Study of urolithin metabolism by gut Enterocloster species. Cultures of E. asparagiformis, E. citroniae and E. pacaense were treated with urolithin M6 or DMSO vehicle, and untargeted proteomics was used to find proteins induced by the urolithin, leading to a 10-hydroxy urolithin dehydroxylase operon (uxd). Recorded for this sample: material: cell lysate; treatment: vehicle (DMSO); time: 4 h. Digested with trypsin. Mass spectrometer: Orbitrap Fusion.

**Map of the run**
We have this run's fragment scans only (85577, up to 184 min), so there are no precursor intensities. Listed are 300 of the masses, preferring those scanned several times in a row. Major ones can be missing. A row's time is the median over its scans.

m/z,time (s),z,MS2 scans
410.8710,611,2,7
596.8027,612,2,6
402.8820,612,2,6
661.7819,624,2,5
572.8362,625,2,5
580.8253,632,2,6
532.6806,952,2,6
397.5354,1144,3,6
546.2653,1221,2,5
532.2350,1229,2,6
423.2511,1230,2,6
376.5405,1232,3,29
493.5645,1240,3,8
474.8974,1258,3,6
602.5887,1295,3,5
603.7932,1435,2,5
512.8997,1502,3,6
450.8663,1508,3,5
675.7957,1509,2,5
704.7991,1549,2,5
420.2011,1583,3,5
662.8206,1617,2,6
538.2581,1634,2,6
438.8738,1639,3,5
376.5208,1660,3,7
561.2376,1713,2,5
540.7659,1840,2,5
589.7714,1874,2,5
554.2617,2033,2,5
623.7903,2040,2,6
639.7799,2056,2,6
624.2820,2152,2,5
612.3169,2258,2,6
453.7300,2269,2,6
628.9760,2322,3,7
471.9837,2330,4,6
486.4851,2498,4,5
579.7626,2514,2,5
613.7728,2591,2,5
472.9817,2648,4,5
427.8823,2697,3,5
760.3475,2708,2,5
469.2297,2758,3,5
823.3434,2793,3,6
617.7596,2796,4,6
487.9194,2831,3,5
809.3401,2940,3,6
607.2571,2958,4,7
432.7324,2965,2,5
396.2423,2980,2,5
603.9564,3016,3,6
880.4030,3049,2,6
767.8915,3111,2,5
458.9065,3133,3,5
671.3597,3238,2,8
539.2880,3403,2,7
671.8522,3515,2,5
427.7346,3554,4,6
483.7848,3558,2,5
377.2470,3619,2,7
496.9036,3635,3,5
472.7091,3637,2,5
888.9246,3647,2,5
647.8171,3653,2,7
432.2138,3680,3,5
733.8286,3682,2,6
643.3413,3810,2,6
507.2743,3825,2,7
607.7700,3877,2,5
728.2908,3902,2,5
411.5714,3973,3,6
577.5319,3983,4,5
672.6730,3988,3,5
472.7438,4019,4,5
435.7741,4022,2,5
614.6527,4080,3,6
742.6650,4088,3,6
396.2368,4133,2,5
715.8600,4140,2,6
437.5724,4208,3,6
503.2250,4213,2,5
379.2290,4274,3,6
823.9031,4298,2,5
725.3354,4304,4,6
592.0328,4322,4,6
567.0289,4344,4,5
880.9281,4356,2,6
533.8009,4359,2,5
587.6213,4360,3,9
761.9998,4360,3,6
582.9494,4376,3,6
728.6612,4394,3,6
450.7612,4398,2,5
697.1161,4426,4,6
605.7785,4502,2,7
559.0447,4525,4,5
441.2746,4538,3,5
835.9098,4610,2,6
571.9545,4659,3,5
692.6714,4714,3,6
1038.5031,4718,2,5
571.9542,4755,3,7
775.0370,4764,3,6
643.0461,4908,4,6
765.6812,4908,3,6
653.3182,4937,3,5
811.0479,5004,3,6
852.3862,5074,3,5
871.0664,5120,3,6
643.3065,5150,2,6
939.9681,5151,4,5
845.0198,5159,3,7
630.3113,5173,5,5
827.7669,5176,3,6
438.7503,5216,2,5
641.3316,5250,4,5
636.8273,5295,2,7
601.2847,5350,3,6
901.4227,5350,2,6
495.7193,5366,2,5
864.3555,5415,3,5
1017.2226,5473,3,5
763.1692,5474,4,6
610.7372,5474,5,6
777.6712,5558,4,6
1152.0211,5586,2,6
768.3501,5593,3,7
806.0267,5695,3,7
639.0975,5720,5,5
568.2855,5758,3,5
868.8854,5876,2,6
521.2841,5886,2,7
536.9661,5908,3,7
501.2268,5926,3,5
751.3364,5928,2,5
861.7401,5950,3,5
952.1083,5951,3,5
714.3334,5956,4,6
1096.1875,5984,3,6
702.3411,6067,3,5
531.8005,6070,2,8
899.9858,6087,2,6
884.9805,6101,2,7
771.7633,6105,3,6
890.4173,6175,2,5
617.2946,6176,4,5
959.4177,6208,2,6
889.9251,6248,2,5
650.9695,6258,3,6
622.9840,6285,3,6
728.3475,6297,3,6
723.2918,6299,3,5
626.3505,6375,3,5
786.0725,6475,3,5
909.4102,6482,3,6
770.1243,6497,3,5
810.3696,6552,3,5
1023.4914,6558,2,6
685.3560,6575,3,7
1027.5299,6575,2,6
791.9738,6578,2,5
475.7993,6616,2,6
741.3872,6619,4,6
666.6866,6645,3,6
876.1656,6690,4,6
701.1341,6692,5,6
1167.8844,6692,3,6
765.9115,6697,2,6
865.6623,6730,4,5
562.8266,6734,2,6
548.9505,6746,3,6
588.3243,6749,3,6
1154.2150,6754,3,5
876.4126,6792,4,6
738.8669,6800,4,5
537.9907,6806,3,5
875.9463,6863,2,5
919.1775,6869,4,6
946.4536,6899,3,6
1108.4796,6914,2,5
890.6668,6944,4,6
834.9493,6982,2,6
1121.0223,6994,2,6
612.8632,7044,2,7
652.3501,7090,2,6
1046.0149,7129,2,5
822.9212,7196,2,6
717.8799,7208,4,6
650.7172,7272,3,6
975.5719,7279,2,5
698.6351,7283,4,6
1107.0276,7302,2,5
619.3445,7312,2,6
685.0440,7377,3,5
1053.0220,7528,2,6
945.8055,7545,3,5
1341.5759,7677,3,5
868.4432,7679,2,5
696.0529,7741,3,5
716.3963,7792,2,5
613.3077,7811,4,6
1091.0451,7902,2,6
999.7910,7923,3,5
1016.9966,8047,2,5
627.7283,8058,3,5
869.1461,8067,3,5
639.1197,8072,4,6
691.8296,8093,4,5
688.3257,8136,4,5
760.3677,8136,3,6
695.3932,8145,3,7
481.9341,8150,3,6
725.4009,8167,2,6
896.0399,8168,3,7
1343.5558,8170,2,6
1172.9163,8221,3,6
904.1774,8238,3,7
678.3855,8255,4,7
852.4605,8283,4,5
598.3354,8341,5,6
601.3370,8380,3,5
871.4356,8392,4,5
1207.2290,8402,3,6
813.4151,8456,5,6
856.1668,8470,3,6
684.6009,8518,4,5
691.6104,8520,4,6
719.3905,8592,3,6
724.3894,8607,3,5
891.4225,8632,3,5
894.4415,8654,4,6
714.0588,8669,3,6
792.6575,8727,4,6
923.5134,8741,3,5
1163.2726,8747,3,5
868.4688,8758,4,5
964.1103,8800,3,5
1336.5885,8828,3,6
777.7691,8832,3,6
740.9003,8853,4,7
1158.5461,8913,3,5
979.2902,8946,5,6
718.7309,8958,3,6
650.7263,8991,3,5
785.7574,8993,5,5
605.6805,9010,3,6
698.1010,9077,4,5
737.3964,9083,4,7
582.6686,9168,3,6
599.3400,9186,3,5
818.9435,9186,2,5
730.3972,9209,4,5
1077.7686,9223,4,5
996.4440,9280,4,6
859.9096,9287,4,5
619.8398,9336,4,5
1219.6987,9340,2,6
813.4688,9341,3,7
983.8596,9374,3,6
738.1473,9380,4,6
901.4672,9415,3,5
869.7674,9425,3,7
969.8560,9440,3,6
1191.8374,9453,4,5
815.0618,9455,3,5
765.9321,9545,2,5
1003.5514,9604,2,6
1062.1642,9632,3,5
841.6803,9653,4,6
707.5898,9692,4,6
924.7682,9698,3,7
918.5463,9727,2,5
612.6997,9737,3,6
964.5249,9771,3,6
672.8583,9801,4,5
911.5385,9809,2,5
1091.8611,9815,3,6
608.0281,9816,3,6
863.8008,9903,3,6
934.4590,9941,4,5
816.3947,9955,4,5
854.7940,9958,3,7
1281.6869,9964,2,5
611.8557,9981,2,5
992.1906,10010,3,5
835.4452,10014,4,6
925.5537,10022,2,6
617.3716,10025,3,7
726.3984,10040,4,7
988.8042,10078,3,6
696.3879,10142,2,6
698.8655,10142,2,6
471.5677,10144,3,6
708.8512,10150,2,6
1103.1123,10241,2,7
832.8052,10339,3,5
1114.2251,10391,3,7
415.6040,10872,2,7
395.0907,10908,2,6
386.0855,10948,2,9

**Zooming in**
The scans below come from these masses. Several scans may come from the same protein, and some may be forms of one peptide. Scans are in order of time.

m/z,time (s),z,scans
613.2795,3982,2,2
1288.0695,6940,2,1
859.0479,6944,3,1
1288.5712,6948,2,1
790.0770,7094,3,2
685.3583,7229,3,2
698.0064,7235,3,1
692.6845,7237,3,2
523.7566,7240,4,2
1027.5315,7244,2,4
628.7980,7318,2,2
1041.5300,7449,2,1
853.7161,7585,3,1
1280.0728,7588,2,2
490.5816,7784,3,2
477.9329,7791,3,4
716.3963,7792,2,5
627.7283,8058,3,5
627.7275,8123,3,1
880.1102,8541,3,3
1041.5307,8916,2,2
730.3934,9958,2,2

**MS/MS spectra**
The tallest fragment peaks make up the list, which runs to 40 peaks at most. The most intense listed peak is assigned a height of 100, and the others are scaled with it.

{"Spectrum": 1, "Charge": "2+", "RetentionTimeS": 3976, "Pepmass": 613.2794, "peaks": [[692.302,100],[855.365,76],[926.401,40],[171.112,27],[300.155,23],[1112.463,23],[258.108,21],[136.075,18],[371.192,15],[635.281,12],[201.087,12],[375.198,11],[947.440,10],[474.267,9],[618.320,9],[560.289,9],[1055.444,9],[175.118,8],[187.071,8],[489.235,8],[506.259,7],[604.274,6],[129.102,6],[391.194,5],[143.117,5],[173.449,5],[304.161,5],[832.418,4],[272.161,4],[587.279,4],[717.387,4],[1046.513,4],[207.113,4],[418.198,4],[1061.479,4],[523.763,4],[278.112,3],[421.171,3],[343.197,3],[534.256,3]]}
Best match: LGEAYGC[+58.0055]VAER
Reliability: 90%
Other contenders: none
Annotated peaks: 692.30 is y6, 855.37 is y7, 926.40 is y8, 171.11 is b2, 300.16 is b3, 1112.46 is y10, 258.11 is GEA internal, 136.08 is imm(Y), 371.19 is b4, 635.28 is y5, 201.09 is EA internal, 375.20 is y3, 474.27 is y4, 1055.44 is y9, 175.12 is y1, 187.07 is GE internal, 506.26 is a5, 604.27 is parent-H2O++, 143.12 is a2, 304.16 is y2, 272.16 is a3, 421.17 is GEAY internal, 343.20 is a4, 534.26 is b5

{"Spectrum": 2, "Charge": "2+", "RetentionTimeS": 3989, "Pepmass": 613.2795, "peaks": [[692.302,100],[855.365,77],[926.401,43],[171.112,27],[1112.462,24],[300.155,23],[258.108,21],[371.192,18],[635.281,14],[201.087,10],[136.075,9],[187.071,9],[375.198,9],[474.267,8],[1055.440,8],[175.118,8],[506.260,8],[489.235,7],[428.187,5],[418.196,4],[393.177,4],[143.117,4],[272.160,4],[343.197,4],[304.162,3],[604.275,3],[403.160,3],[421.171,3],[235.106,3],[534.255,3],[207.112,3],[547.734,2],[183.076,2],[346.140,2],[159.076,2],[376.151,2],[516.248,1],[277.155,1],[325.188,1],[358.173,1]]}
Same precursor as scan 1 and at about the same time. Shared peaks include scan 1's y3, y4, y5, y6, y7, y8, y9 and y10.
Best match: LGEAYGC[+58.0055]VAER
Reliability: 90%
Other contenders: none
Annotated peaks: 692.30 is y6, 855.37 is y7, 926.40 is y8, 171.11 is b2, 1112.46 is y10, 300.16 is b3, 258.11 is GEA internal, 371.19 is b4, 635.28 is y5, 201.09 is EA internal, 136.08 is imm(Y), 187.07 is GE internal, 375.20 is y3, 474.27 is y4, 1055.44 is y9, 175.12 is y1, 506.26 is a5, 428.19 is y7++, 143.12 is a2, 272.16 is a3, 343.20 is a4, 304.16 is y2, 604.28 is parent-H2O++, 421.17 is GEAY internal, 235.11 is AY internal, 534.26 is b5, 207.11 is AY-CO internal, 547.73 is y10-H2O++, 183.08 is EA-H2O internal, 159.08 is GE-CO internal, 516.25 is b5-H2O, 358.17 is y3-NH3

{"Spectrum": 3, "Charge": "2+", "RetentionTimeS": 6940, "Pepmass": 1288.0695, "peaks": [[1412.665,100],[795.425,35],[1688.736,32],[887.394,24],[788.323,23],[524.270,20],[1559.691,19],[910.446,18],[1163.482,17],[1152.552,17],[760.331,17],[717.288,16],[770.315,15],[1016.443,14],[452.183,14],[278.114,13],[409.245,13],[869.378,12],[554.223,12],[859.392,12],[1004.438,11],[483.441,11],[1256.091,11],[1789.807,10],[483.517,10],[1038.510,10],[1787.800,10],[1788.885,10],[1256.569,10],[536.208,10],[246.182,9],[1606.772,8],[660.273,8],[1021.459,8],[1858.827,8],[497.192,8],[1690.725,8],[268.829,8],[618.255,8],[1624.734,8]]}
Best match: GYGFEYAVEM[Oxidation]PYNQDGTIDYVK
Reliability: 99%
Other contenders: none
Annotated peaks: 1412.67 is y12, 795.43 is y7, 1688.74 is y14, 887.39 is b8, 788.32 is b7, 524.27 is y4, 1559.69 is y13, 910.45 is y8, 1163.48 is b10, 1152.55 is y10, 760.33 is a7, 717.29 is b6, 770.32 is b7-H2O, 1016.44 is b9, 278.11 is b3, 409.25 is y3, 869.38 is b8-H2O, 554.22 is b5, 1038.51 is y9, 1787.80 is y15, 536.21 is b5-H2O, 246.18 is y2, 1858.83 is y16, 618.26 is PYNQD internal

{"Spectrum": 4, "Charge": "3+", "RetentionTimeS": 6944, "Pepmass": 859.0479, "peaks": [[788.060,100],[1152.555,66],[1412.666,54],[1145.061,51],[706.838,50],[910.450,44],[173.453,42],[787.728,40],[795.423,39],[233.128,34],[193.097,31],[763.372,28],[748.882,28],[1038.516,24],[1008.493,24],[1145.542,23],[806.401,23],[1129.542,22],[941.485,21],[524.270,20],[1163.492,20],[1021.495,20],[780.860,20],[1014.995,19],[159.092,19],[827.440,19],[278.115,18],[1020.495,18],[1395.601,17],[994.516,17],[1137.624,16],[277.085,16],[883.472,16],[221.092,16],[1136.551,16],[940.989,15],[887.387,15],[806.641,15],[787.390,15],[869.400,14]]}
The same neutral mass as scan 3, in a different charge state and at about the same time. Shared peaks include that scan's b3, b8, y4, y7, y8, y9, y10 and y12.
Best match: GYGFEYAVEM[Oxidation]PYNQDGTIDYVK
Reliability: 90%
Other contenders: none
Annotated peaks: 1152.56 is y10, 1412.67 is y12, 706.84 is y12++, 910.45 is y8, 795.42 is y7, 193.10 is a2, 1038.52 is y9, 524.27 is y4, 1021.50 is y9-NH3, 278.12 is b3, 1020.50 is y9-H2O, 277.09 is EM[Oxidation] internal, 221.09 is b2, 887.39 is b8

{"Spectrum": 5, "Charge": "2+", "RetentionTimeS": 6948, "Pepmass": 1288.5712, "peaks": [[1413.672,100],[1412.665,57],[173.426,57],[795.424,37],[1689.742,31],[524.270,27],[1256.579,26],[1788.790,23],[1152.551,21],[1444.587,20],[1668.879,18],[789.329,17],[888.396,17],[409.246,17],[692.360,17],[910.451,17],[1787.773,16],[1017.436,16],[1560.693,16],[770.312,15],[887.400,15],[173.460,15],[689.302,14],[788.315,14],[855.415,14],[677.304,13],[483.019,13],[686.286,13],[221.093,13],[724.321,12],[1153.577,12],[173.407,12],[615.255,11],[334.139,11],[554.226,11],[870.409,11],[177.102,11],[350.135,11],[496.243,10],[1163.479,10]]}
Best match: GYGFEYAVEM[Oxidation]PYNQDGTIDYVK isolated at M+1
Reliability: 85%
Other contenders: none
Annotated peaks: 1413.67 is y12 M+1, 1412.67 is y12, 795.42 is y7, 524.27 is y4, 1152.55 is y10, 888.40 is b8 M+1, 409.25 is y3, 910.45 is y8, 770.31 is b7-H2O, 887.40 is b8, 788.32 is b7, 221.09 is b2, 334.14 is GFE internal, 554.23 is b5, 1163.48 is b10

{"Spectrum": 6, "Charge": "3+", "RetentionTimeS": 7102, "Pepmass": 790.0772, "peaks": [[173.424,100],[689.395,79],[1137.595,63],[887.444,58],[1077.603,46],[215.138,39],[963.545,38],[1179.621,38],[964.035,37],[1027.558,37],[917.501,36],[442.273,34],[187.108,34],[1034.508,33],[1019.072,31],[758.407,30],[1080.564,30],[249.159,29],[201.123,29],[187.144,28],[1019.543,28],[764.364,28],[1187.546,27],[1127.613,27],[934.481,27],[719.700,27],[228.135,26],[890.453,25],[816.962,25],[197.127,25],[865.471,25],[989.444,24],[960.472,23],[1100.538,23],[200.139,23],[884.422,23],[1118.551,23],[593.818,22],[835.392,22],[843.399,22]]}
Best match: AGK[Carboxymethyl]YLPSGGAGTLGYEVPAAFGVK
Reliability: 35%
Other contenders: none
Annotated peaks: 689.40 is y7, 1137.60 is y11, 917.50 is y9, 1080.56 is y10, 960.47 is b10, 1100.54 is b12-H2O, 1118.55 is b12

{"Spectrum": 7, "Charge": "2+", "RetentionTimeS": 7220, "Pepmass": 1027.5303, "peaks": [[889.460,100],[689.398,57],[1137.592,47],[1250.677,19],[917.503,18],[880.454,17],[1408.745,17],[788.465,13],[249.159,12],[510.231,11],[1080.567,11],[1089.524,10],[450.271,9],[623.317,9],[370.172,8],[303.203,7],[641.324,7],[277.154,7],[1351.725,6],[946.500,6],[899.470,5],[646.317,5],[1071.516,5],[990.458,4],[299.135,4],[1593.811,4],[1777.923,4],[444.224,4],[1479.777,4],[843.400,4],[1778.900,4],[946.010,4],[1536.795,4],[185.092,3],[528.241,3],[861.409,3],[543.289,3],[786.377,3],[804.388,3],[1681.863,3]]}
Best match: YLPSGGAGTLGYEVPAAFGVK
Reliability: 99%
Other contenders: none
Annotated peaks: 889.46 is y19++, 689.40 is y7, 1137.59 is y11, 1250.68 is y12, 917.50 is y9, 880.45 is y19-H2O++, 1408.75 is y14, 788.47 is y8, 249.16 is a2, 1080.57 is y10, 450.27 is y4, 370.17 is PSGGA internal, 303.20 is y3, 277.15 is b2, 1351.73 is y13, 646.32 is b7, 299.14 is PSGG internal, 1593.81 is y17, 1777.92 is y19, 444.22 is PAAFG internal, 1479.78 is y15, 1536.80 is y16, 185.09 is PS internal, 543.29 is PAAFGV internal, 786.38 is b9-H2O, 804.39 is b9

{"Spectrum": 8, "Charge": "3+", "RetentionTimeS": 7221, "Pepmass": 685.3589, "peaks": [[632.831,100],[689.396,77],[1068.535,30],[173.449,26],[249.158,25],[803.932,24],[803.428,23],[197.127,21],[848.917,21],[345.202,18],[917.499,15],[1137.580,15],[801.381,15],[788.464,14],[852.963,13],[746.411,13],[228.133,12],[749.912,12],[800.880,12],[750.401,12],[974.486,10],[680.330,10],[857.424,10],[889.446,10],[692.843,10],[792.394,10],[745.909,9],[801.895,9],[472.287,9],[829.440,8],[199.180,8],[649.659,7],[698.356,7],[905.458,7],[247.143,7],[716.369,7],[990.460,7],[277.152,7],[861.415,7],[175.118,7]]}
The same neutral mass as scan 7, in a different charge state and at about the same time. Shared peaks include that scan's b2, y7, y8, y9, y11 and y19++.
Best match: YLPSGGAGTLGYEVPAAFGVK
Reliability: 90%
Other contenders: none
Annotated peaks: 689.40 is y7, 249.16 is a2, 345.20 is y7++, 917.50 is y9, 1137.58 is y11, 788.46 is y8, 974.49 is b11, 889.45 is y19++, 277.15 is b2

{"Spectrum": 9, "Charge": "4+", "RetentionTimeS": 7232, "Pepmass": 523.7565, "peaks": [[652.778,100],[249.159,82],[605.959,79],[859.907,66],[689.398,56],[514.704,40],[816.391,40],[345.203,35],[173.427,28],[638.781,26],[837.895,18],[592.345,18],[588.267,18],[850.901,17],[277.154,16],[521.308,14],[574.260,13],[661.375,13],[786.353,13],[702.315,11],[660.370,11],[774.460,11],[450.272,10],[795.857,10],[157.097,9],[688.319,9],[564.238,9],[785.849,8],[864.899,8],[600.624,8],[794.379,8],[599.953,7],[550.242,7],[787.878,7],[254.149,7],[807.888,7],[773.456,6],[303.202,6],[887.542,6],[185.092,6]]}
Relative to scan 8, the neutral mass is about 37.94 Da heavier. Recurring here: that scan's b2, y7 and y7++.
Best match: YLPSGGAGTLGYEVPAAFGVK with a calcium ion in place of two protons (+37.947 Da) (unlocalised)
Reliability: 90%
Other contenders: none
Annotated peaks: 249.16 is a2, 859.91 is y18++, 689.40 is y7, 816.39 is y17++, 345.20 is y7++, 592.35 is y6, 850.90 is y18-H2O++, 277.15 is b2, 521.31 is y5, 450.27 is y4, 157.10 is GV internal, 787.88 is y16++, 303.20 is y3, 185.09 is PS internal

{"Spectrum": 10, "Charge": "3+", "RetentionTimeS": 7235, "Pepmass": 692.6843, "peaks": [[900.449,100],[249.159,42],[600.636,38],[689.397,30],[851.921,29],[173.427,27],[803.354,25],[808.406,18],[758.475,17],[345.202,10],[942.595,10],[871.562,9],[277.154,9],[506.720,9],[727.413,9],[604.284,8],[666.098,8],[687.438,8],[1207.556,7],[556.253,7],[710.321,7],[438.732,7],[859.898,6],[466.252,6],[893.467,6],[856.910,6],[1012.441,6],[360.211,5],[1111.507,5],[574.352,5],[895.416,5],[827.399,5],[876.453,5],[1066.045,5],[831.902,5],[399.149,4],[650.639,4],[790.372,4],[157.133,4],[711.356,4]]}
Best match: YLPSGGAGTLGYEVPAAFGVK with a sodium ion in place of a proton (+21.982 Da); the site is not settled
Reliability: 40%
Other contenders: none
Annotated peaks: 900.45 is y19++, 249.16 is a2, 600.64 is y19+++, 689.40 is y7, 851.92 is y18++, 808.41 is y17++, 345.20 is y7++, 277.15 is b2

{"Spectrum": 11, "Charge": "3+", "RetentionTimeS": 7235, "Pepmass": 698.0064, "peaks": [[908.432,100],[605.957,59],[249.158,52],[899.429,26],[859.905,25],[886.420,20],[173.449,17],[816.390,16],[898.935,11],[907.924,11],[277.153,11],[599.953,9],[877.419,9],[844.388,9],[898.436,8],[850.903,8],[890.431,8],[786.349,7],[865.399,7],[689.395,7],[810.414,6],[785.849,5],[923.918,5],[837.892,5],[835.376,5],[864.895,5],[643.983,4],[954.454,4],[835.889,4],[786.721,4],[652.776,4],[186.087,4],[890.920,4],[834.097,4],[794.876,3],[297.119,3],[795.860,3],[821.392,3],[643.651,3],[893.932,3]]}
Best match: YLPSGGAGTLGYEVPAAFGVK with a calcium ion in place of two protons (+37.947 Da); the site is not settled
Reliability: 25%
Other contenders: none
Annotated peaks: 908.43 is y19++, 605.96 is y19+++, 249.16 is a2, 899.43 is y19-H2O++, 859.91 is y18++, 816.39 is y17++, 277.15 is b2, 850.90 is y18-H2O++, 689.40 is y7, 643.98 is y20+++ M+1, 186.09 is GGA internal, 643.65 is y20+++

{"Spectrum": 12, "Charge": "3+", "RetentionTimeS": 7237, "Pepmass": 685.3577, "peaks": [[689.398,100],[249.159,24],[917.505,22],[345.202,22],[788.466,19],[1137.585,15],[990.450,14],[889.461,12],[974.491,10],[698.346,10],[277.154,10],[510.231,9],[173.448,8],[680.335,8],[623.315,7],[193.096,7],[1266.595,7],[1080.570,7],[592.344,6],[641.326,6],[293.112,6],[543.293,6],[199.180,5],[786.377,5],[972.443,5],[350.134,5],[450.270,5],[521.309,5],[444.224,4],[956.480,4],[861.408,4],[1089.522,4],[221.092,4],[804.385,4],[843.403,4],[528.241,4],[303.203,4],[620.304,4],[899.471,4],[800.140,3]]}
Same precursor as scan 8 and at about the same time. Shared peaks include scan 8's b2, b11, y7, y7++, y8, y9, y11 and y19++.
Best match: YLPSGGAGTLGYEVPAAFGVK
Reliability: 99%
Other contenders: none
Annotated peaks: 689.40 is y7, 249.16 is a2, 917.51 is y9, 345.20 is y7++, 788.47 is y8, 1137.59 is y11, 889.46 is y19++, 974.49 is b11, 277.15 is b2, 193.10 is GY-CO internal, 1266.60 is b13, 1080.57 is y10, 592.34 is y6, 293.11 is YE internal, 543.29 is PAAFGV internal, 786.38 is b9-H2O, 350.13 is GYE internal, 450.27 is y4, 521.31 is y5, 444.22 is PAAFG internal, 956.48 is b11-H2O, 221.09 is GY internal, 804.39 is b9, 303.20 is y3, 899.47 is b10-H2O

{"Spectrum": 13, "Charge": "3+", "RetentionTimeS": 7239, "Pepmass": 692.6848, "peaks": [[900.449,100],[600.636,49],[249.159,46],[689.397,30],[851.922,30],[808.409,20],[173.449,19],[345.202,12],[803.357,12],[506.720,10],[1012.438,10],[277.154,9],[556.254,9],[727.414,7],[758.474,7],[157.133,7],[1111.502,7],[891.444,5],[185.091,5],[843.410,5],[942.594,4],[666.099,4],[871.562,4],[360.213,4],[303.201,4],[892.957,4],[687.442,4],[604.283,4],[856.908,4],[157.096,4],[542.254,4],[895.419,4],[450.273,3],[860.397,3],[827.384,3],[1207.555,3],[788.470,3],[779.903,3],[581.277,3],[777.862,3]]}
Best match: YLPSGGAGTLGYEVPAAFGVK with a sodium ion in place of a proton (+21.982 Da); the site is not settled
Reliability: 40%
Other contenders: none
Annotated peaks: 900.45 is y19++, 600.64 is y19+++, 249.16 is a2, 689.40 is y7, 851.92 is y18++, 808.41 is y17++, 345.20 is y7++, 277.15 is b2, 891.44 is y19-H2O++, 185.09 is PS internal, 843.41 is y18-NH3++, 303.20 is y3, 157.10 is GV internal, 450.27 is y4, 788.47 is y8, 779.90 is y16++

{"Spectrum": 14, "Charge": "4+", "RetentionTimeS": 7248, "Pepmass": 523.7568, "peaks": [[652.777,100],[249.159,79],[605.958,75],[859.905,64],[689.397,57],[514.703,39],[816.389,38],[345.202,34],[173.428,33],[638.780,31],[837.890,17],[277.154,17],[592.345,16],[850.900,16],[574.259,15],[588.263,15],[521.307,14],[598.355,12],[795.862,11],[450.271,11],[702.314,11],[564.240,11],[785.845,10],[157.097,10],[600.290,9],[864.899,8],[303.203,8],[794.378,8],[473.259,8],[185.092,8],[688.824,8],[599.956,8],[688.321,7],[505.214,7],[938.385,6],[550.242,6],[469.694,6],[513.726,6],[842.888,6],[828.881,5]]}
Best match: YLPSGGAGTLGYEVPAAFGVK plus a calcium ion in place of two protons (+37.947 Da), site not determined
Reliability: 40%
Other contenders: none
Annotated peaks: 249.16 is a2, 859.91 is y18++, 689.40 is y7, 816.39 is y17++, 345.20 is y7++, 277.15 is b2, 592.35 is y6, 850.90 is y18-H2O++, 521.31 is y5, 450.27 is y4, 157.10 is GV internal, 303.20 is y3, 185.09 is PS internal

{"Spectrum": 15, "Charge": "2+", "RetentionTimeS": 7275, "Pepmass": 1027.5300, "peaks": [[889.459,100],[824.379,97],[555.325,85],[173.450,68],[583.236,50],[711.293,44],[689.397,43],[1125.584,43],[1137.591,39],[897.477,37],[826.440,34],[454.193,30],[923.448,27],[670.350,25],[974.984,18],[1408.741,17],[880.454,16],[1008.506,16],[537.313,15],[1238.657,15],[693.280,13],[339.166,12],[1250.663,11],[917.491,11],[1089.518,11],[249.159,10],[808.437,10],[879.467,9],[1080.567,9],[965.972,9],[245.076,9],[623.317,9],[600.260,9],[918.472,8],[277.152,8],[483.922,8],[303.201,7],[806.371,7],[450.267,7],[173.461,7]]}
The same precursor as scan 7. Shared peaks include scan 7's y4, y7, y9, y10, y11, y12, y14 and y19++.
Best match: YLPSGGAGTLGYEVPAAFGVK
Reliability: 90%
Other contenders: none
Annotated peaks: 889.46 is y19++, 689.40 is y7, 1137.59 is y11, 1408.74 is y14, 880.45 is y19-H2O++, 1250.66 is y12, 917.49 is y9, 249.16 is a2, 1080.57 is y10, 277.15 is b2, 303.20 is y3, 450.27 is y4

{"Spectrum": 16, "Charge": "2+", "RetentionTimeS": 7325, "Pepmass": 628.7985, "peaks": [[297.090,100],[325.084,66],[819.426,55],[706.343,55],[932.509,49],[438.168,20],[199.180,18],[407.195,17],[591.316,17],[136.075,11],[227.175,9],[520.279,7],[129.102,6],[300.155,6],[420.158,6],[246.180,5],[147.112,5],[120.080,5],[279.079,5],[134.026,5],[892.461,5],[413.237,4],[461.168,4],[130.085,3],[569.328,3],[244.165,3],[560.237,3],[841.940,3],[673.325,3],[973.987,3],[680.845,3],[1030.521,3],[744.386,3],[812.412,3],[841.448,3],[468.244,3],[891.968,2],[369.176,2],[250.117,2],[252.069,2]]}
Best match: C[+58.0055]YLIDAIC[+58.0055]VK
Reliability: 90%
Other contenders: none
Annotated peaks: 297.09 is a2, 325.08 is b2, 819.43 is y7, 706.34 is y6, 932.51 is y8, 438.17 is b3, 199.18 is LI-CO internal, 407.20 is y3, 591.32 is y5, 136.08 is imm(Y), 227.18 is LI internal, 520.28 is y4, 129.10 is y1-H2O, 300.16 is IDA internal, 420.16 is b3-H2O, 246.18 is y2, 147.11 is y1, 134.03 is a1, 413.24 is LIDA internal, 461.17 is DAIC[+58.0055] internal, 130.09 is y1-NH3

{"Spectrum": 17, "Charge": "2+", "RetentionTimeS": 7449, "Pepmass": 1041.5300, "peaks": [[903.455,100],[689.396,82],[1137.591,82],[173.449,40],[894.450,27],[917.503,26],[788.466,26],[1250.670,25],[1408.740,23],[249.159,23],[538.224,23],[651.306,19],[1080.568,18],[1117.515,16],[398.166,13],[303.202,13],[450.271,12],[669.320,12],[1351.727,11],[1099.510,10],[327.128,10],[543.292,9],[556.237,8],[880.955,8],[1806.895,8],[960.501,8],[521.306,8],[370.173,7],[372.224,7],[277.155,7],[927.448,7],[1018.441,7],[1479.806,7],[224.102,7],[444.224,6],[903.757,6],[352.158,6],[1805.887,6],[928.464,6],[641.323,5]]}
Against scan 8, this peptide measures about 27.99 Da heavier. Recurring here: that scan's b2, y7, y8, y9 and y11. Shifted by that mass, divided by the ion's charge: scan 8's y19++ to 903.46.
Best match: YLPS[Formyl]GGAGTLGYEVPAAFGVK
Reliability: 85%
Other contenders: none
Annotated peaks: 903.46 is y19++, 689.40 is y7, 1137.59 is y11, 894.45 is y19-H2O++, 917.50 is y9, 788.47 is y8, 1250.67 is y12, 1408.74 is y14, 249.16 is a2, 1080.57 is y10, 398.17 is PS[Formyl]GGA internal, 303.20 is y3, 450.27 is y4, 1351.73 is y13, 327.13 is PS[Formyl]GG internal, 543.29 is PAAFGV internal, 1806.90 is y19 M+1, 521.31 is y5, 277.16 is b2, 927.45 is b10-H2O, 444.22 is PAAFG internal, 1805.89 is y19

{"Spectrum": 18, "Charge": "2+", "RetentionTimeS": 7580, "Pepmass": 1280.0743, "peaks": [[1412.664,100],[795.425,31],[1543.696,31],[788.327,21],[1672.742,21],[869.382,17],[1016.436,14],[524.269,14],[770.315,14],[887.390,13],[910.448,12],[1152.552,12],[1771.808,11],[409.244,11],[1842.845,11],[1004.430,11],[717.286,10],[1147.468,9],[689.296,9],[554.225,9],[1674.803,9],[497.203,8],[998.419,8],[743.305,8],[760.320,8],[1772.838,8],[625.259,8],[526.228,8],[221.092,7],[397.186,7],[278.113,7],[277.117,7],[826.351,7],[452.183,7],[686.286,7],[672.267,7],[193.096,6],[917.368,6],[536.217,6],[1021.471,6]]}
Compared with scan 4, this peptide measures about 15.99 Da lighter. The peaks in common include scan 4's b2, b3, b8, y4, y7, y8, y10 and y12.
Best match: GYGFEYAVEMPYNQDGTIDYVK
Reliability: 99%
Other contenders: none
Annotated peaks: 1412.66 is y12, 795.43 is y7, 1543.70 is y13, 788.33 is b7, 1672.74 is y14, 869.38 is b8-H2O, 1016.44 is b9, 524.27 is y4, 770.32 is b7-H2O, 887.39 is b8, 910.45 is y8, 1152.55 is y10, 1771.81 is y15, 409.24 is y3, 1842.85 is y16, 717.29 is b6, 1147.47 is b10, 554.23 is b5, 497.20 is YGFE internal, 998.42 is b9-H2O, 526.23 is a5, 221.09 is b2, 278.11 is b3, 277.12 is FE internal, 193.10 is a2, 536.22 is b5-H2O, 1021.47 is y9-NH3

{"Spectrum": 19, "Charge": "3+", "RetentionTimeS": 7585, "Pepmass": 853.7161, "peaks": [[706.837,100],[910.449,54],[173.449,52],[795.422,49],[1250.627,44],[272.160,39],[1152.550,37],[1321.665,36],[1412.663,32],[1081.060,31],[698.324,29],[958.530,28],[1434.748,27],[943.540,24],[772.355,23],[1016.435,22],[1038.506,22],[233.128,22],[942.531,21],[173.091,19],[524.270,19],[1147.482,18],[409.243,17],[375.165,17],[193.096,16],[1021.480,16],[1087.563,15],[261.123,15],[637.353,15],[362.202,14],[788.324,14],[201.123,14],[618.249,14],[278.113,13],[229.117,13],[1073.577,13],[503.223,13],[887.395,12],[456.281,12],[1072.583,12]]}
The same neutral mass as scan 18, in a different charge state and at about the same time. The peaks in common include scan 18's b9, b10, y3, y4, y7, y8, y10 and y12.
Best match: GYGFEYAVEMPYNQDGTIDYVK
Reliability: 99%
Other contenders: none
Annotated peaks: 706.84 is y12++, 910.45 is y8, 795.42 is y7, 272.16 is GTI internal, 1152.55 is y10, 1412.66 is y12, 698.32 is y12-NH3++, 772.36 is y13++, 1016.44 is b9, 1038.51 is y9, 233.13 is PY-CO internal, 524.27 is y4, 1147.48 is b10, 409.24 is y3, 375.17 is PYN internal, 193.10 is a2, 1021.48 is y9-NH3, 261.12 is PY internal, 637.35 is y5, 788.32 is b7, 201.12 is VE-CO internal, 618.25 is PYNQD internal, 278.11 is b3, 229.12 is VE internal, 503.22 is PYNQ internal, 887.40 is b8

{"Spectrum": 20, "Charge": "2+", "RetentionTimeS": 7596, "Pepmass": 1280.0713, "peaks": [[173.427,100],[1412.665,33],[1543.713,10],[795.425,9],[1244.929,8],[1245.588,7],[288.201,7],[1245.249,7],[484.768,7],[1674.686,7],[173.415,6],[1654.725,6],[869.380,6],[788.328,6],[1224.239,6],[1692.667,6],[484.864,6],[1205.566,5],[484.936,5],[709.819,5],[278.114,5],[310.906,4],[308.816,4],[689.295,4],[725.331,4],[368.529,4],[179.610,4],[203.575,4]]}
The same neutral mass as scan 19, in a different charge state and at about the same time. Shared peaks include that scan's b3, b7, y7 and y12.
Best match: GYGFEYAVEMPYNQDGTIDYVK
Reliability: 60%
Other contenders: none
Annotated peaks: 1412.67 is y12, 1543.71 is y13, 795.43 is y7, 1654.73 is y14-H2O, 869.38 is b8-H2O, 788.33 is b7, 278.11 is b3

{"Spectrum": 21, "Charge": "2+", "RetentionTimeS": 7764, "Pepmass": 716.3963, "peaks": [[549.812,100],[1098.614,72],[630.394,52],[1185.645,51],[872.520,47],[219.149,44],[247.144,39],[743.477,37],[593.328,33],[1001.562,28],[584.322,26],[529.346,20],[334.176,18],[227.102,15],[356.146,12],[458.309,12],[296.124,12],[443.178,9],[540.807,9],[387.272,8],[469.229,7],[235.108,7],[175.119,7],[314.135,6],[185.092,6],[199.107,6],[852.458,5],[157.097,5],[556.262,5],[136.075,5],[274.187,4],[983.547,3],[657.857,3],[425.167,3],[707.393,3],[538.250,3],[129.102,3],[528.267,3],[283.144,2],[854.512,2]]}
Best match: VFSPEELTAALVR
Reliability: 99%
Other contenders: none
Annotated peaks: 549.81 is y10++, 1098.61 is y10, 630.39 is y6, 1185.65 is y11, 872.52 is y8, 219.15 is a2, 247.14 is b2, 743.48 is y7, 593.33 is y11++, 1001.56 is y9, 584.32 is y11-H2O++, 529.35 is y5, 334.18 is b3, 227.10 is PE internal, 356.15 is PEE internal, 458.31 is y4, 296.12 is SPE-H2O internal, 443.18 is SPEE internal, 540.81 is y10-H2O++, 387.27 is y3, 469.23 is PEEL internal, 235.11 is FS internal, 175.12 is y1, 314.14 is SPE internal, 185.09 is SP internal, 199.11 is PE-CO internal, 157.10 is SP-CO internal, 274.19 is y2, 983.55 is y9-H2O, 657.86 is y12-H2O++, 707.39 is parent-H2O++, 854.51 is y8-H2O

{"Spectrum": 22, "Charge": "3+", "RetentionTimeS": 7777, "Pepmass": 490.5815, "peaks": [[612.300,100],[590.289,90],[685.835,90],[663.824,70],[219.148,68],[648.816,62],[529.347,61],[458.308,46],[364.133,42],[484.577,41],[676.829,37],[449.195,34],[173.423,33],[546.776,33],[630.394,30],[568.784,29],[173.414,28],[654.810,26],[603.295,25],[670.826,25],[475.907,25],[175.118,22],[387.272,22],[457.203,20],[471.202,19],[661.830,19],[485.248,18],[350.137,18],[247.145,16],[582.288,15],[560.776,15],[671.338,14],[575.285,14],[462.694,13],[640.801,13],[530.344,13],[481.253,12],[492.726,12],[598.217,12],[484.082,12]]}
Relative to scan 21, this peptide measures about 37.94 Da heavier. The peaks in common include scan 21's b2, y1, y3, y4, y5 and y6. Moved by the same mass, divided by the ion's charge: scan 21's y10++ to 568.78, y11++ to 612.30.
Best match: VFSPEELTAALVR and a calcium ion in place of two protons (+37.947 Da), position not fixed by the fragments
Reliability: 90%
Other contenders: none
Annotated peaks: 612.30 is y11++, 685.84 is y12++, 219.15 is a2, 529.35 is y5, 458.31 is y4, 484.58 is parent-H2O+++, 676.83 is y12-H2O++, 630.39 is y6, 568.78 is y10++, 603.30 is y11-H2O++, 175.12 is y1, 387.27 is y3, 247.15 is b2, 598.22 is b5

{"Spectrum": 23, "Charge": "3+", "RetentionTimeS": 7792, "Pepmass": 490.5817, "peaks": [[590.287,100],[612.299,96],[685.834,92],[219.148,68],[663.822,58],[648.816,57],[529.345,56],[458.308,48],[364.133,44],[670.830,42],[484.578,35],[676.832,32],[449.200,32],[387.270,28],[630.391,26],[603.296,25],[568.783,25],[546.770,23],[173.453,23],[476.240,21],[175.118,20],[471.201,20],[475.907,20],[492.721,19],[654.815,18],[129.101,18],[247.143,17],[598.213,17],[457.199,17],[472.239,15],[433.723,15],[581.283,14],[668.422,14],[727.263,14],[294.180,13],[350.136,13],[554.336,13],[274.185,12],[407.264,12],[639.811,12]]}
The same precursor as scan 22 and at about the same time. A modification may sit on another residue here, which would move the fragments between the two sites. Shared peaks include that scan's y1, y3, y4, y5, y6, y10++, y11++ and y12++.
Best match: VFSPEELTAALVR plus a calcium ion in place of two protons (+37.947 Da), site not determined
Reliability: 90%
Other contenders: none
Annotated peaks: 612.30 is y11++, 685.83 is y12++, 219.15 is a2, 529.35 is y5, 458.31 is y4, 484.58 is parent-H2O+++, 676.83 is y12-H2O++, 387.27 is y3, 630.39 is y6, 603.30 is y11-H2O++, 568.78 is y10++, 175.12 is y1, 247.14 is b2, 727.26 is b6, 274.19 is y2

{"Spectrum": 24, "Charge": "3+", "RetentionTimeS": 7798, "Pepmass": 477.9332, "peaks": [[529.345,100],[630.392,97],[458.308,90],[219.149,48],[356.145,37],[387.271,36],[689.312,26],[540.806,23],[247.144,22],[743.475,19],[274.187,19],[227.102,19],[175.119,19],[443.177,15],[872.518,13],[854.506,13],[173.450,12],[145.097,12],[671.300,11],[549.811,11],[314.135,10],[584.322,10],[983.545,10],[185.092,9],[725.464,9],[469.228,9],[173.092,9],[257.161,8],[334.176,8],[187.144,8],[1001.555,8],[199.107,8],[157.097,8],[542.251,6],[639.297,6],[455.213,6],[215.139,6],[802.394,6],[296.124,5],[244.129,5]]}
The same neutral mass as scan 21, in a different charge state. Shared peaks include that scan's y3, y4, y5, y6, y7, y8, y9 and y10++.
Best match: VFSPEELTAALVR
Reliability: 99%
Other contenders: none
Annotated peaks: 529.35 is y5, 630.39 is y6, 458.31 is y4, 219.15 is a2, 356.15 is PEE internal, 387.27 is y3, 689.31 is b6, 540.81 is y10-H2O++, 247.14 is b2, 743.48 is y7, 274.19 is y2, 227.10 is PE internal, 175.12 is y1, 443.18 is SPEE internal, 872.52 is y8, 854.51 is y8-H2O, 145.10 is TA-CO internal, 671.30 is b6-H2O, 549.81 is y10++, 314.14 is SPE internal, 584.32 is y11-H2O++, 983.55 is y9-H2O, 185.09 is SP internal, 725.46 is y7-H2O, 469.23 is PEEL internal, 173.09 is TA internal, 257.16 is y2-NH3, 334.18 is b3, 187.14 is LT-CO internal, 1001.56 is y9, 199.11 is PE-CO internal, 157.10 is SP-CO internal, 215.14 is LT internal, 802.39 is b7, 296.12 is SPE-H2O internal, 244.13 is TAA internal

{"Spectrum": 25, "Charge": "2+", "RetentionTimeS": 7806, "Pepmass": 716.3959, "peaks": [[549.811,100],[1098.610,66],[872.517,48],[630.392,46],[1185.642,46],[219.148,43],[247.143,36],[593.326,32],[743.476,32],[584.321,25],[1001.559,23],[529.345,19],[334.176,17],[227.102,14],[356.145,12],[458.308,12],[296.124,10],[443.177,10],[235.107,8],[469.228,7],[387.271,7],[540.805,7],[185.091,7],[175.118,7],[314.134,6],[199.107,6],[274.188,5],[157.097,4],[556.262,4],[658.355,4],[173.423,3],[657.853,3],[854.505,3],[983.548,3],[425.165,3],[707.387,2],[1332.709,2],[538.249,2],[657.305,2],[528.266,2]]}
Same neutral mass as scan 24, at another charge and at about the same time. The peaks in common include scan 24's y3, y4, y5, y6, y7, y8, y9 and y10++.
Best match: VFSPEELTAALVR
Reliability: 99%
Other contenders: none
Annotated peaks: 549.81 is y10++, 1098.61 is y10, 872.52 is y8, 630.39 is y6, 1185.64 is y11, 219.15 is a2, 247.14 is b2, 593.33 is y11++, 743.48 is y7, 584.32 is y11-H2O++, 1001.56 is y9, 529.35 is y5, 334.18 is b3, 227.10 is PE internal, 356.15 is PEE internal, 458.31 is y4, 296.12 is SPE-H2O internal, 443.18 is SPEE internal, 235.11 is FS internal, 469.23 is PEEL internal, 387.27 is y3, 540.81 is y10-H2O++, 185.09 is SP internal, 175.12 is y1, 314.13 is SPE internal, 199.11 is PE-CO internal, 274.19 is y2, 157.10 is SP-CO internal, 658.36 is y12-H2O++ M+1, 657.85 is y12-H2O++, 854.51 is y8-H2O, 983.55 is y9-H2O, 707.39 is parent-H2O++, 1332.71 is y12

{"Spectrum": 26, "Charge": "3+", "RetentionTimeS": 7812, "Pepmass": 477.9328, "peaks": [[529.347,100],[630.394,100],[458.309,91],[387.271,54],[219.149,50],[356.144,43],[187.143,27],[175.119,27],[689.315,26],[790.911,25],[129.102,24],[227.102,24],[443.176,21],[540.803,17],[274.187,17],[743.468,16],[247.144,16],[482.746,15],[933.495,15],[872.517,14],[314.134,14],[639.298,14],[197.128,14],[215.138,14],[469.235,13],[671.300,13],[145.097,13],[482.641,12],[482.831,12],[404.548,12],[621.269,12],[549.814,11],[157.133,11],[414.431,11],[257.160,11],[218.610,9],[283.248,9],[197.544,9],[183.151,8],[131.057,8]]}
The same neutral mass as scan 25, in a different charge state and at about the same time. The peaks in common include that scan's y2, y3, y4, y5, y6, y7, y8 and y10++.
Best match: VFSPEELTAALVR
Reliability: 99%
Other contenders: none
Annotated peaks: 529.35 is y5, 630.39 is y6, 458.31 is y4, 387.27 is y3, 219.15 is a2, 356.14 is PEE internal, 187.14 is LT-CO internal, 175.12 is y1, 689.32 is b6, 227.10 is PE internal, 443.18 is SPEE internal, 540.80 is y10-H2O++, 274.19 is y2, 743.47 is y7, 247.14 is b2, 872.52 is y8, 314.13 is SPE internal, 197.13 is LT-H2O internal, 215.14 is LT internal, 671.30 is b6-H2O, 549.81 is y10++, 257.16 is y2-NH3

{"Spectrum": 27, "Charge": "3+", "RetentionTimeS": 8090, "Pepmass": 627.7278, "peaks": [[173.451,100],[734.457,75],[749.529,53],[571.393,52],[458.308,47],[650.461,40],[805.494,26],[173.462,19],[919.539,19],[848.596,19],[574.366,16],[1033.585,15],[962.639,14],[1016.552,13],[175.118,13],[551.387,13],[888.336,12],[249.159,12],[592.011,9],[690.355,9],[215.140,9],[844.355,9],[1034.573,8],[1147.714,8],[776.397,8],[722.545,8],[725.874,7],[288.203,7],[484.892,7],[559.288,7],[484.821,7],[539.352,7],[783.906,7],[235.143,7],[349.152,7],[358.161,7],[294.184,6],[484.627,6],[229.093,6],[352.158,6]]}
Best match: KPIIVVVVNNAYLGLIR
Reliability: 99%
Other contenders: none
Annotated peaks: 734.46 is y6, 749.53 is b7, 571.39 is y5, 458.31 is y4, 650.46 is b6, 805.49 is y7, 919.54 is y8, 848.60 is b8, 574.37 is b11++, 1033.59 is y9, 962.64 is b9, 1016.55 is y9-NH3, 175.12 is y1, 551.39 is b5, 1147.71 is b11, 288.20 is y2, 349.15 is NAY internal, 229.09 is NN internal

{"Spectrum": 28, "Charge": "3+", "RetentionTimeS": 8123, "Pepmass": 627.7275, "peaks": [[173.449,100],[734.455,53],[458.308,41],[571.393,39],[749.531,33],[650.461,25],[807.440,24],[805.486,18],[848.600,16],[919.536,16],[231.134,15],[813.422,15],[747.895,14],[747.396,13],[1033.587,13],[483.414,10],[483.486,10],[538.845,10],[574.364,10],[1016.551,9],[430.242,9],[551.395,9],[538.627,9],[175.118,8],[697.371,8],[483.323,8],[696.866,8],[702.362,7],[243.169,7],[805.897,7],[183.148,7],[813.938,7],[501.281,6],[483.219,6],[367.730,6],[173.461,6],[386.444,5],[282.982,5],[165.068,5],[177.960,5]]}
The same precursor as scan 27. The peaks in common include that scan's b11++, y1, y4, y5, y6, y7, y8 and y9.
Best match: KPIIVVVVNNAYLGLIR
Reliability: 99%
Other contenders: none
Annotated peaks: 734.46 is y6, 458.31 is y4, 571.39 is y5, 749.53 is b7, 650.46 is b6, 805.49 is y7, 848.60 is b8, 919.54 is y8, 1033.59 is y9, 538.85 is b10++, 574.36 is b11++, 1016.55 is y9-NH3, 551.40 is b5, 175.12 is y1, 367.73 is y6++

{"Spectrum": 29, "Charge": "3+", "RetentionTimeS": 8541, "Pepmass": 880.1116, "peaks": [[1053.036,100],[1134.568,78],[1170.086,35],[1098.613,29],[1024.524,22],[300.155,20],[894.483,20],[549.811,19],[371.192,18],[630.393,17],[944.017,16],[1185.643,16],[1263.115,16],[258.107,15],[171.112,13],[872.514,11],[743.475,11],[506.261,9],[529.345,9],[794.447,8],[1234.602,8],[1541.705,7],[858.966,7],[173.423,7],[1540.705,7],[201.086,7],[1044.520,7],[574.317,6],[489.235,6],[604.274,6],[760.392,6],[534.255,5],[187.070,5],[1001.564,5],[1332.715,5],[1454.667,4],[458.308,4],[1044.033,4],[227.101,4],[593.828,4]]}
Compared with scan 2, this peptide measures about 1412.77 Da heavier. Shared peaks include scan 2's b2, b3, b4 and b5. Shifted by that mass, divided by the ion's charge: scan 2's y7++ to 1134.57 (y20++ here).
Best match: LGEAYGC[+58.0055]VAERVFSPEELTAALVR
Reliability: 90%
Other contenders: none
Annotated peaks: 1053.04 is y19++, 1134.57 is y20++, 1170.09 is y21++, 1098.61 is y10, 1024.52 is y18++, 300.16 is b3, 894.48 is y16++, 549.81 is y10++, 371.19 is b4, 630.39 is y6, 944.02 is y17++, 1185.64 is y11, 1263.12 is y23++, 258.11 is GEA internal, 171.11 is b2, 872.51 is y8, 743.48 is y7, 506.26 is a5, 529.35 is y5, 794.45 is y14++, 1234.60 is y22++, 1541.71 is b14 M+1, 858.97 is y15++, 1540.71 is b14, 201.09 is EA internal, 1044.52 is y19-NH3++, 604.27 is b11++, 534.26 is b5, 187.07 is GE internal, 1001.56 is y9, 1332.72 is y12, 458.31 is y4, 1044.03 is y19-H2O++, 227.10 is PE internal

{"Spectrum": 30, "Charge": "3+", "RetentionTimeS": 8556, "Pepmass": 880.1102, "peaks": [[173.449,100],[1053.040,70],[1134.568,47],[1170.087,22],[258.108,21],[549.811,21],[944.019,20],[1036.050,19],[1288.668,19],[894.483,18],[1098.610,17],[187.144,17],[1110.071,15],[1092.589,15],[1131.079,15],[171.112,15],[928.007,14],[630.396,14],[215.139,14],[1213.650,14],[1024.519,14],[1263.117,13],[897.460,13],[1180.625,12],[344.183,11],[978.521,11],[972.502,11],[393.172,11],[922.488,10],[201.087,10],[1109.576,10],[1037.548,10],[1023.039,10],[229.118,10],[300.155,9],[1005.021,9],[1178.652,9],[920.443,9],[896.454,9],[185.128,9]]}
The same precursor as scan 29 and at about the same time. Recurring here: scan 29's y10++, y16++, y17++, y18++, y19++, y20++, y21++ and y23++.
Best match: LGEAYGC[+58.0055]VAERVFSPEELTAALVR
Reliability: 90%
Other contenders: none
Annotated peaks: 1053.04 is y19++, 1134.57 is y20++, 1170.09 is y21++, 258.11 is GEA internal, 549.81 is y10++, 944.02 is y17++, 894.48 is y16++, 1098.61 is y10, 171.11 is b2, 630.40 is y6, 1024.52 is y18++, 1263.12 is y23++, 344.18 is ELT internal, 300.16 is b3

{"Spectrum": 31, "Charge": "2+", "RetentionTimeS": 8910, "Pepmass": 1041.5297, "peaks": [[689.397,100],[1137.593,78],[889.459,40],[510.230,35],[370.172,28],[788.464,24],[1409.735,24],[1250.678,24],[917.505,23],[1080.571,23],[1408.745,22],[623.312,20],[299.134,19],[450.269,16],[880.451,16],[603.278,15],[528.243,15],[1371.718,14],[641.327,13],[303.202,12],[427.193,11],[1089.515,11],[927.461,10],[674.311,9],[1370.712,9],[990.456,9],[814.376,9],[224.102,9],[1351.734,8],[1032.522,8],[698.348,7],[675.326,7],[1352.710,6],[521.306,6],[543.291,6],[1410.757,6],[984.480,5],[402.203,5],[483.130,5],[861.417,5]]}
The same precursor as scan 17, but 24 min later. A modification may sit on another residue here, which would move the fragments between the two sites. Shared peaks include that scan's y7, y8, y9, y10, y11, y12, y13 and y14.
Best match: [Formyl]-YLPSGGAGTLGYEVPAAFGVK
Reliability: 85%
Other contenders: none
Annotated peaks: 689.40 is y7, 1137.59 is y11, 889.46 is y19++, 370.17 is PSGGA internal, 788.46 is y8, 1250.68 is y12, 917.51 is y9, 1080.57 is y10, 1408.75 is y14, 299.13 is PSGG internal, 450.27 is y4, 880.45 is y19-H2O++, 603.28 is b6, 528.24 is b5-H2O, 303.20 is y3, 427.19 is PSGGAG internal, 927.46 is b10-H2O, 674.31 is b7, 814.38 is b9-H2O, 1351.73 is y13, 1032.52 is parent-H2O++, 521.31 is y5, 543.29 is PAAFGV internal, 984.48 is b11-H2O, 402.20 is b3

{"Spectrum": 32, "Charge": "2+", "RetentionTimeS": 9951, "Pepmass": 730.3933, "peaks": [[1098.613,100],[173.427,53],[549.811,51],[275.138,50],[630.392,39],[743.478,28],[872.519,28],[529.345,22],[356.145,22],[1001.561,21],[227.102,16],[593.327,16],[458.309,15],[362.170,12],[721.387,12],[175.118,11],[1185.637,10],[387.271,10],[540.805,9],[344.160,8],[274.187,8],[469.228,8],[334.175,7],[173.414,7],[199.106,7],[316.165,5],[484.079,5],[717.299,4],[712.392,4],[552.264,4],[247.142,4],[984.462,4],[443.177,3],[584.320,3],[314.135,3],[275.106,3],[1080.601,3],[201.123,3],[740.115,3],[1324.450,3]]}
Compared with scan 21, this peptide measures about 27.99 Da heavier. The peaks in common include that scan's y6, y7, y8, y9, y10, y10++, y11 and y11++. Shifted by that mass: that scan's b2 to 275.14, b3 to 362.17.
Best match: [Formyl]-VFSPEELTAALVR
Reliability: 80%
Other contenders: none
Annotated peaks: 1098.61 is y10, 549.81 is y10++, 275.14 is b2, 630.39 is y6, 743.48 is y7, 872.52 is y8, 529.35 is y5, 356.15 is PEE internal, 1001.56 is y9, 227.10 is PE internal, 593.33 is y11++, 458.31 is y4, 362.17 is b3, 721.39 is parent-H2O++, 175.12 is y1, 1185.64 is y11, 387.27 is y3, 540.81 is y10-H2O++, 344.16 is b3-H2O, 274.19 is y2, 469.23 is PEEL internal, 334.18 is a3, 199.11 is PE-CO internal, 247.14 is a2, 984.46 is b9-H2O, 443.18 is SPEE internal, 584.32 is y11-H2O++, 314.14 is SPE internal, 1080.60 is y10-H2O

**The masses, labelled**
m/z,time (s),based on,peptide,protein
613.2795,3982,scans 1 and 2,LGEAYGC[+58.0055]VAER,Glyoxylate carboligase (A0AA41K554)
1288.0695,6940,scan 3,GYGFEYAVEM[Oxidation]PYNQDGTIDYVK,Glyoxylate carboligase (A0AA41K554)
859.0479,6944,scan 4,GYGFEYAVEM[Oxidation]PYNQDGTIDYVK,Glyoxylate carboligase (A0AA41K554)
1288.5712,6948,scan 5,GYGFEYAVEM[Oxidation]PYNQDGTIDYVK isolated at M+1,Glyoxylate carboligase (A0AA41K554)
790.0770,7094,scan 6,AGK[Carboxymethyl]YLPSGGAGTLGYEVPAAFGVK (only a guess),"Glyoxylate carboligase (A0AA41K554), if the peptide is right"
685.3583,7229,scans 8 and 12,YLPSGGAGTLGYEVPAAFGVK,Glyoxylate carboligase (A0AA41K554)
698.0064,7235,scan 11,"YLPSGGAGTLGYEVPAAFGVK and a calcium ion in place of two protons (+37.947 Da), position not fixed by the fragments (only a guess)","Glyoxylate carboligase (A0AA41K554), if the peptide is right"
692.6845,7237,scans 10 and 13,"YLPSGGAGTLGYEVPAAFGVK plus a sodium ion in place of a proton (+21.982 Da), site not determined (only a guess)","Glyoxylate carboligase (A0AA41K554), if the peptide is right"
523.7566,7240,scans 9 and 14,YLPSGGAGTLGYEVPAAFGVK with a calcium ion in place of two protons (+37.947 Da) (unlocalised),Glyoxylate carboligase (A0AA41K554)
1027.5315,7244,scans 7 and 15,YLPSGGAGTLGYEVPAAFGVK,Glyoxylate carboligase (A0AA41K554)
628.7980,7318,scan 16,C[+58.0055]YLIDAIC[+58.0055]VK,Glyoxylate carboligase (A0AA41K554)
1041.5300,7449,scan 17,YLPS[Formyl]GGAGTLGYEVPAAFGVK,Glyoxylate carboligase (A0AA41K554)
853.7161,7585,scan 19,GYGFEYAVEMPYNQDGTIDYVK,Glyoxylate carboligase (A0AA41K554)
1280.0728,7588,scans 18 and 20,GYGFEYAVEMPYNQDGTIDYVK,Glyoxylate carboligase (A0AA41K554)
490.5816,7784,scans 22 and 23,"VFSPEELTAALVR, carrying a calcium ion in place of two protons (+37.947 Da) at an undetermined site",Glyoxylate carboligase (A0AA41K554)
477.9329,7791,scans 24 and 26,VFSPEELTAALVR,Glyoxylate carboligase (A0AA41K554)
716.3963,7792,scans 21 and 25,VFSPEELTAALVR,Glyoxylate carboligase (A0AA41K554)
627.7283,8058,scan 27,KPIIVVVVNNAYLGLIR,Glyoxylate carboligase (A0AA41K554)
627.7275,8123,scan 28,KPIIVVVVNNAYLGLIR,Glyoxylate carboligase (A0AA41K554)
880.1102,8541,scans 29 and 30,LGEAYGC[+58.0055]VAERVFSPEELTAALVR,Glyoxylate carboligase (A0AA41K554)
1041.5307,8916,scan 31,[Formyl]-YLPSGGAGTLGYEVPAAFGVK,Glyoxylate carboligase (A0AA41K554)
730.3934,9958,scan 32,[Formyl]-VFSPEELTAALVR (uncertain),"Glyoxylate carboligase (A0AA41K554), if the peptide is right"

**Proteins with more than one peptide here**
- Scans 1, 2, 3, 4, 5, 7, 8, 9, 12, 15, 16, 17, 18, 19, 21, 22, 23, 24, 25, 26, 27, 28, 29, 30 and 31: 7 peptides of Glyoxylate carboligase (ABID13_002831, A0AA41K554, Enterocloster citroniae). These scans cover residues 406-426, 458-474, 479-524 and 535-544 of its 564 residues. Scans 6, 10, 11, 13, 14, 20 and 32 may belong here too.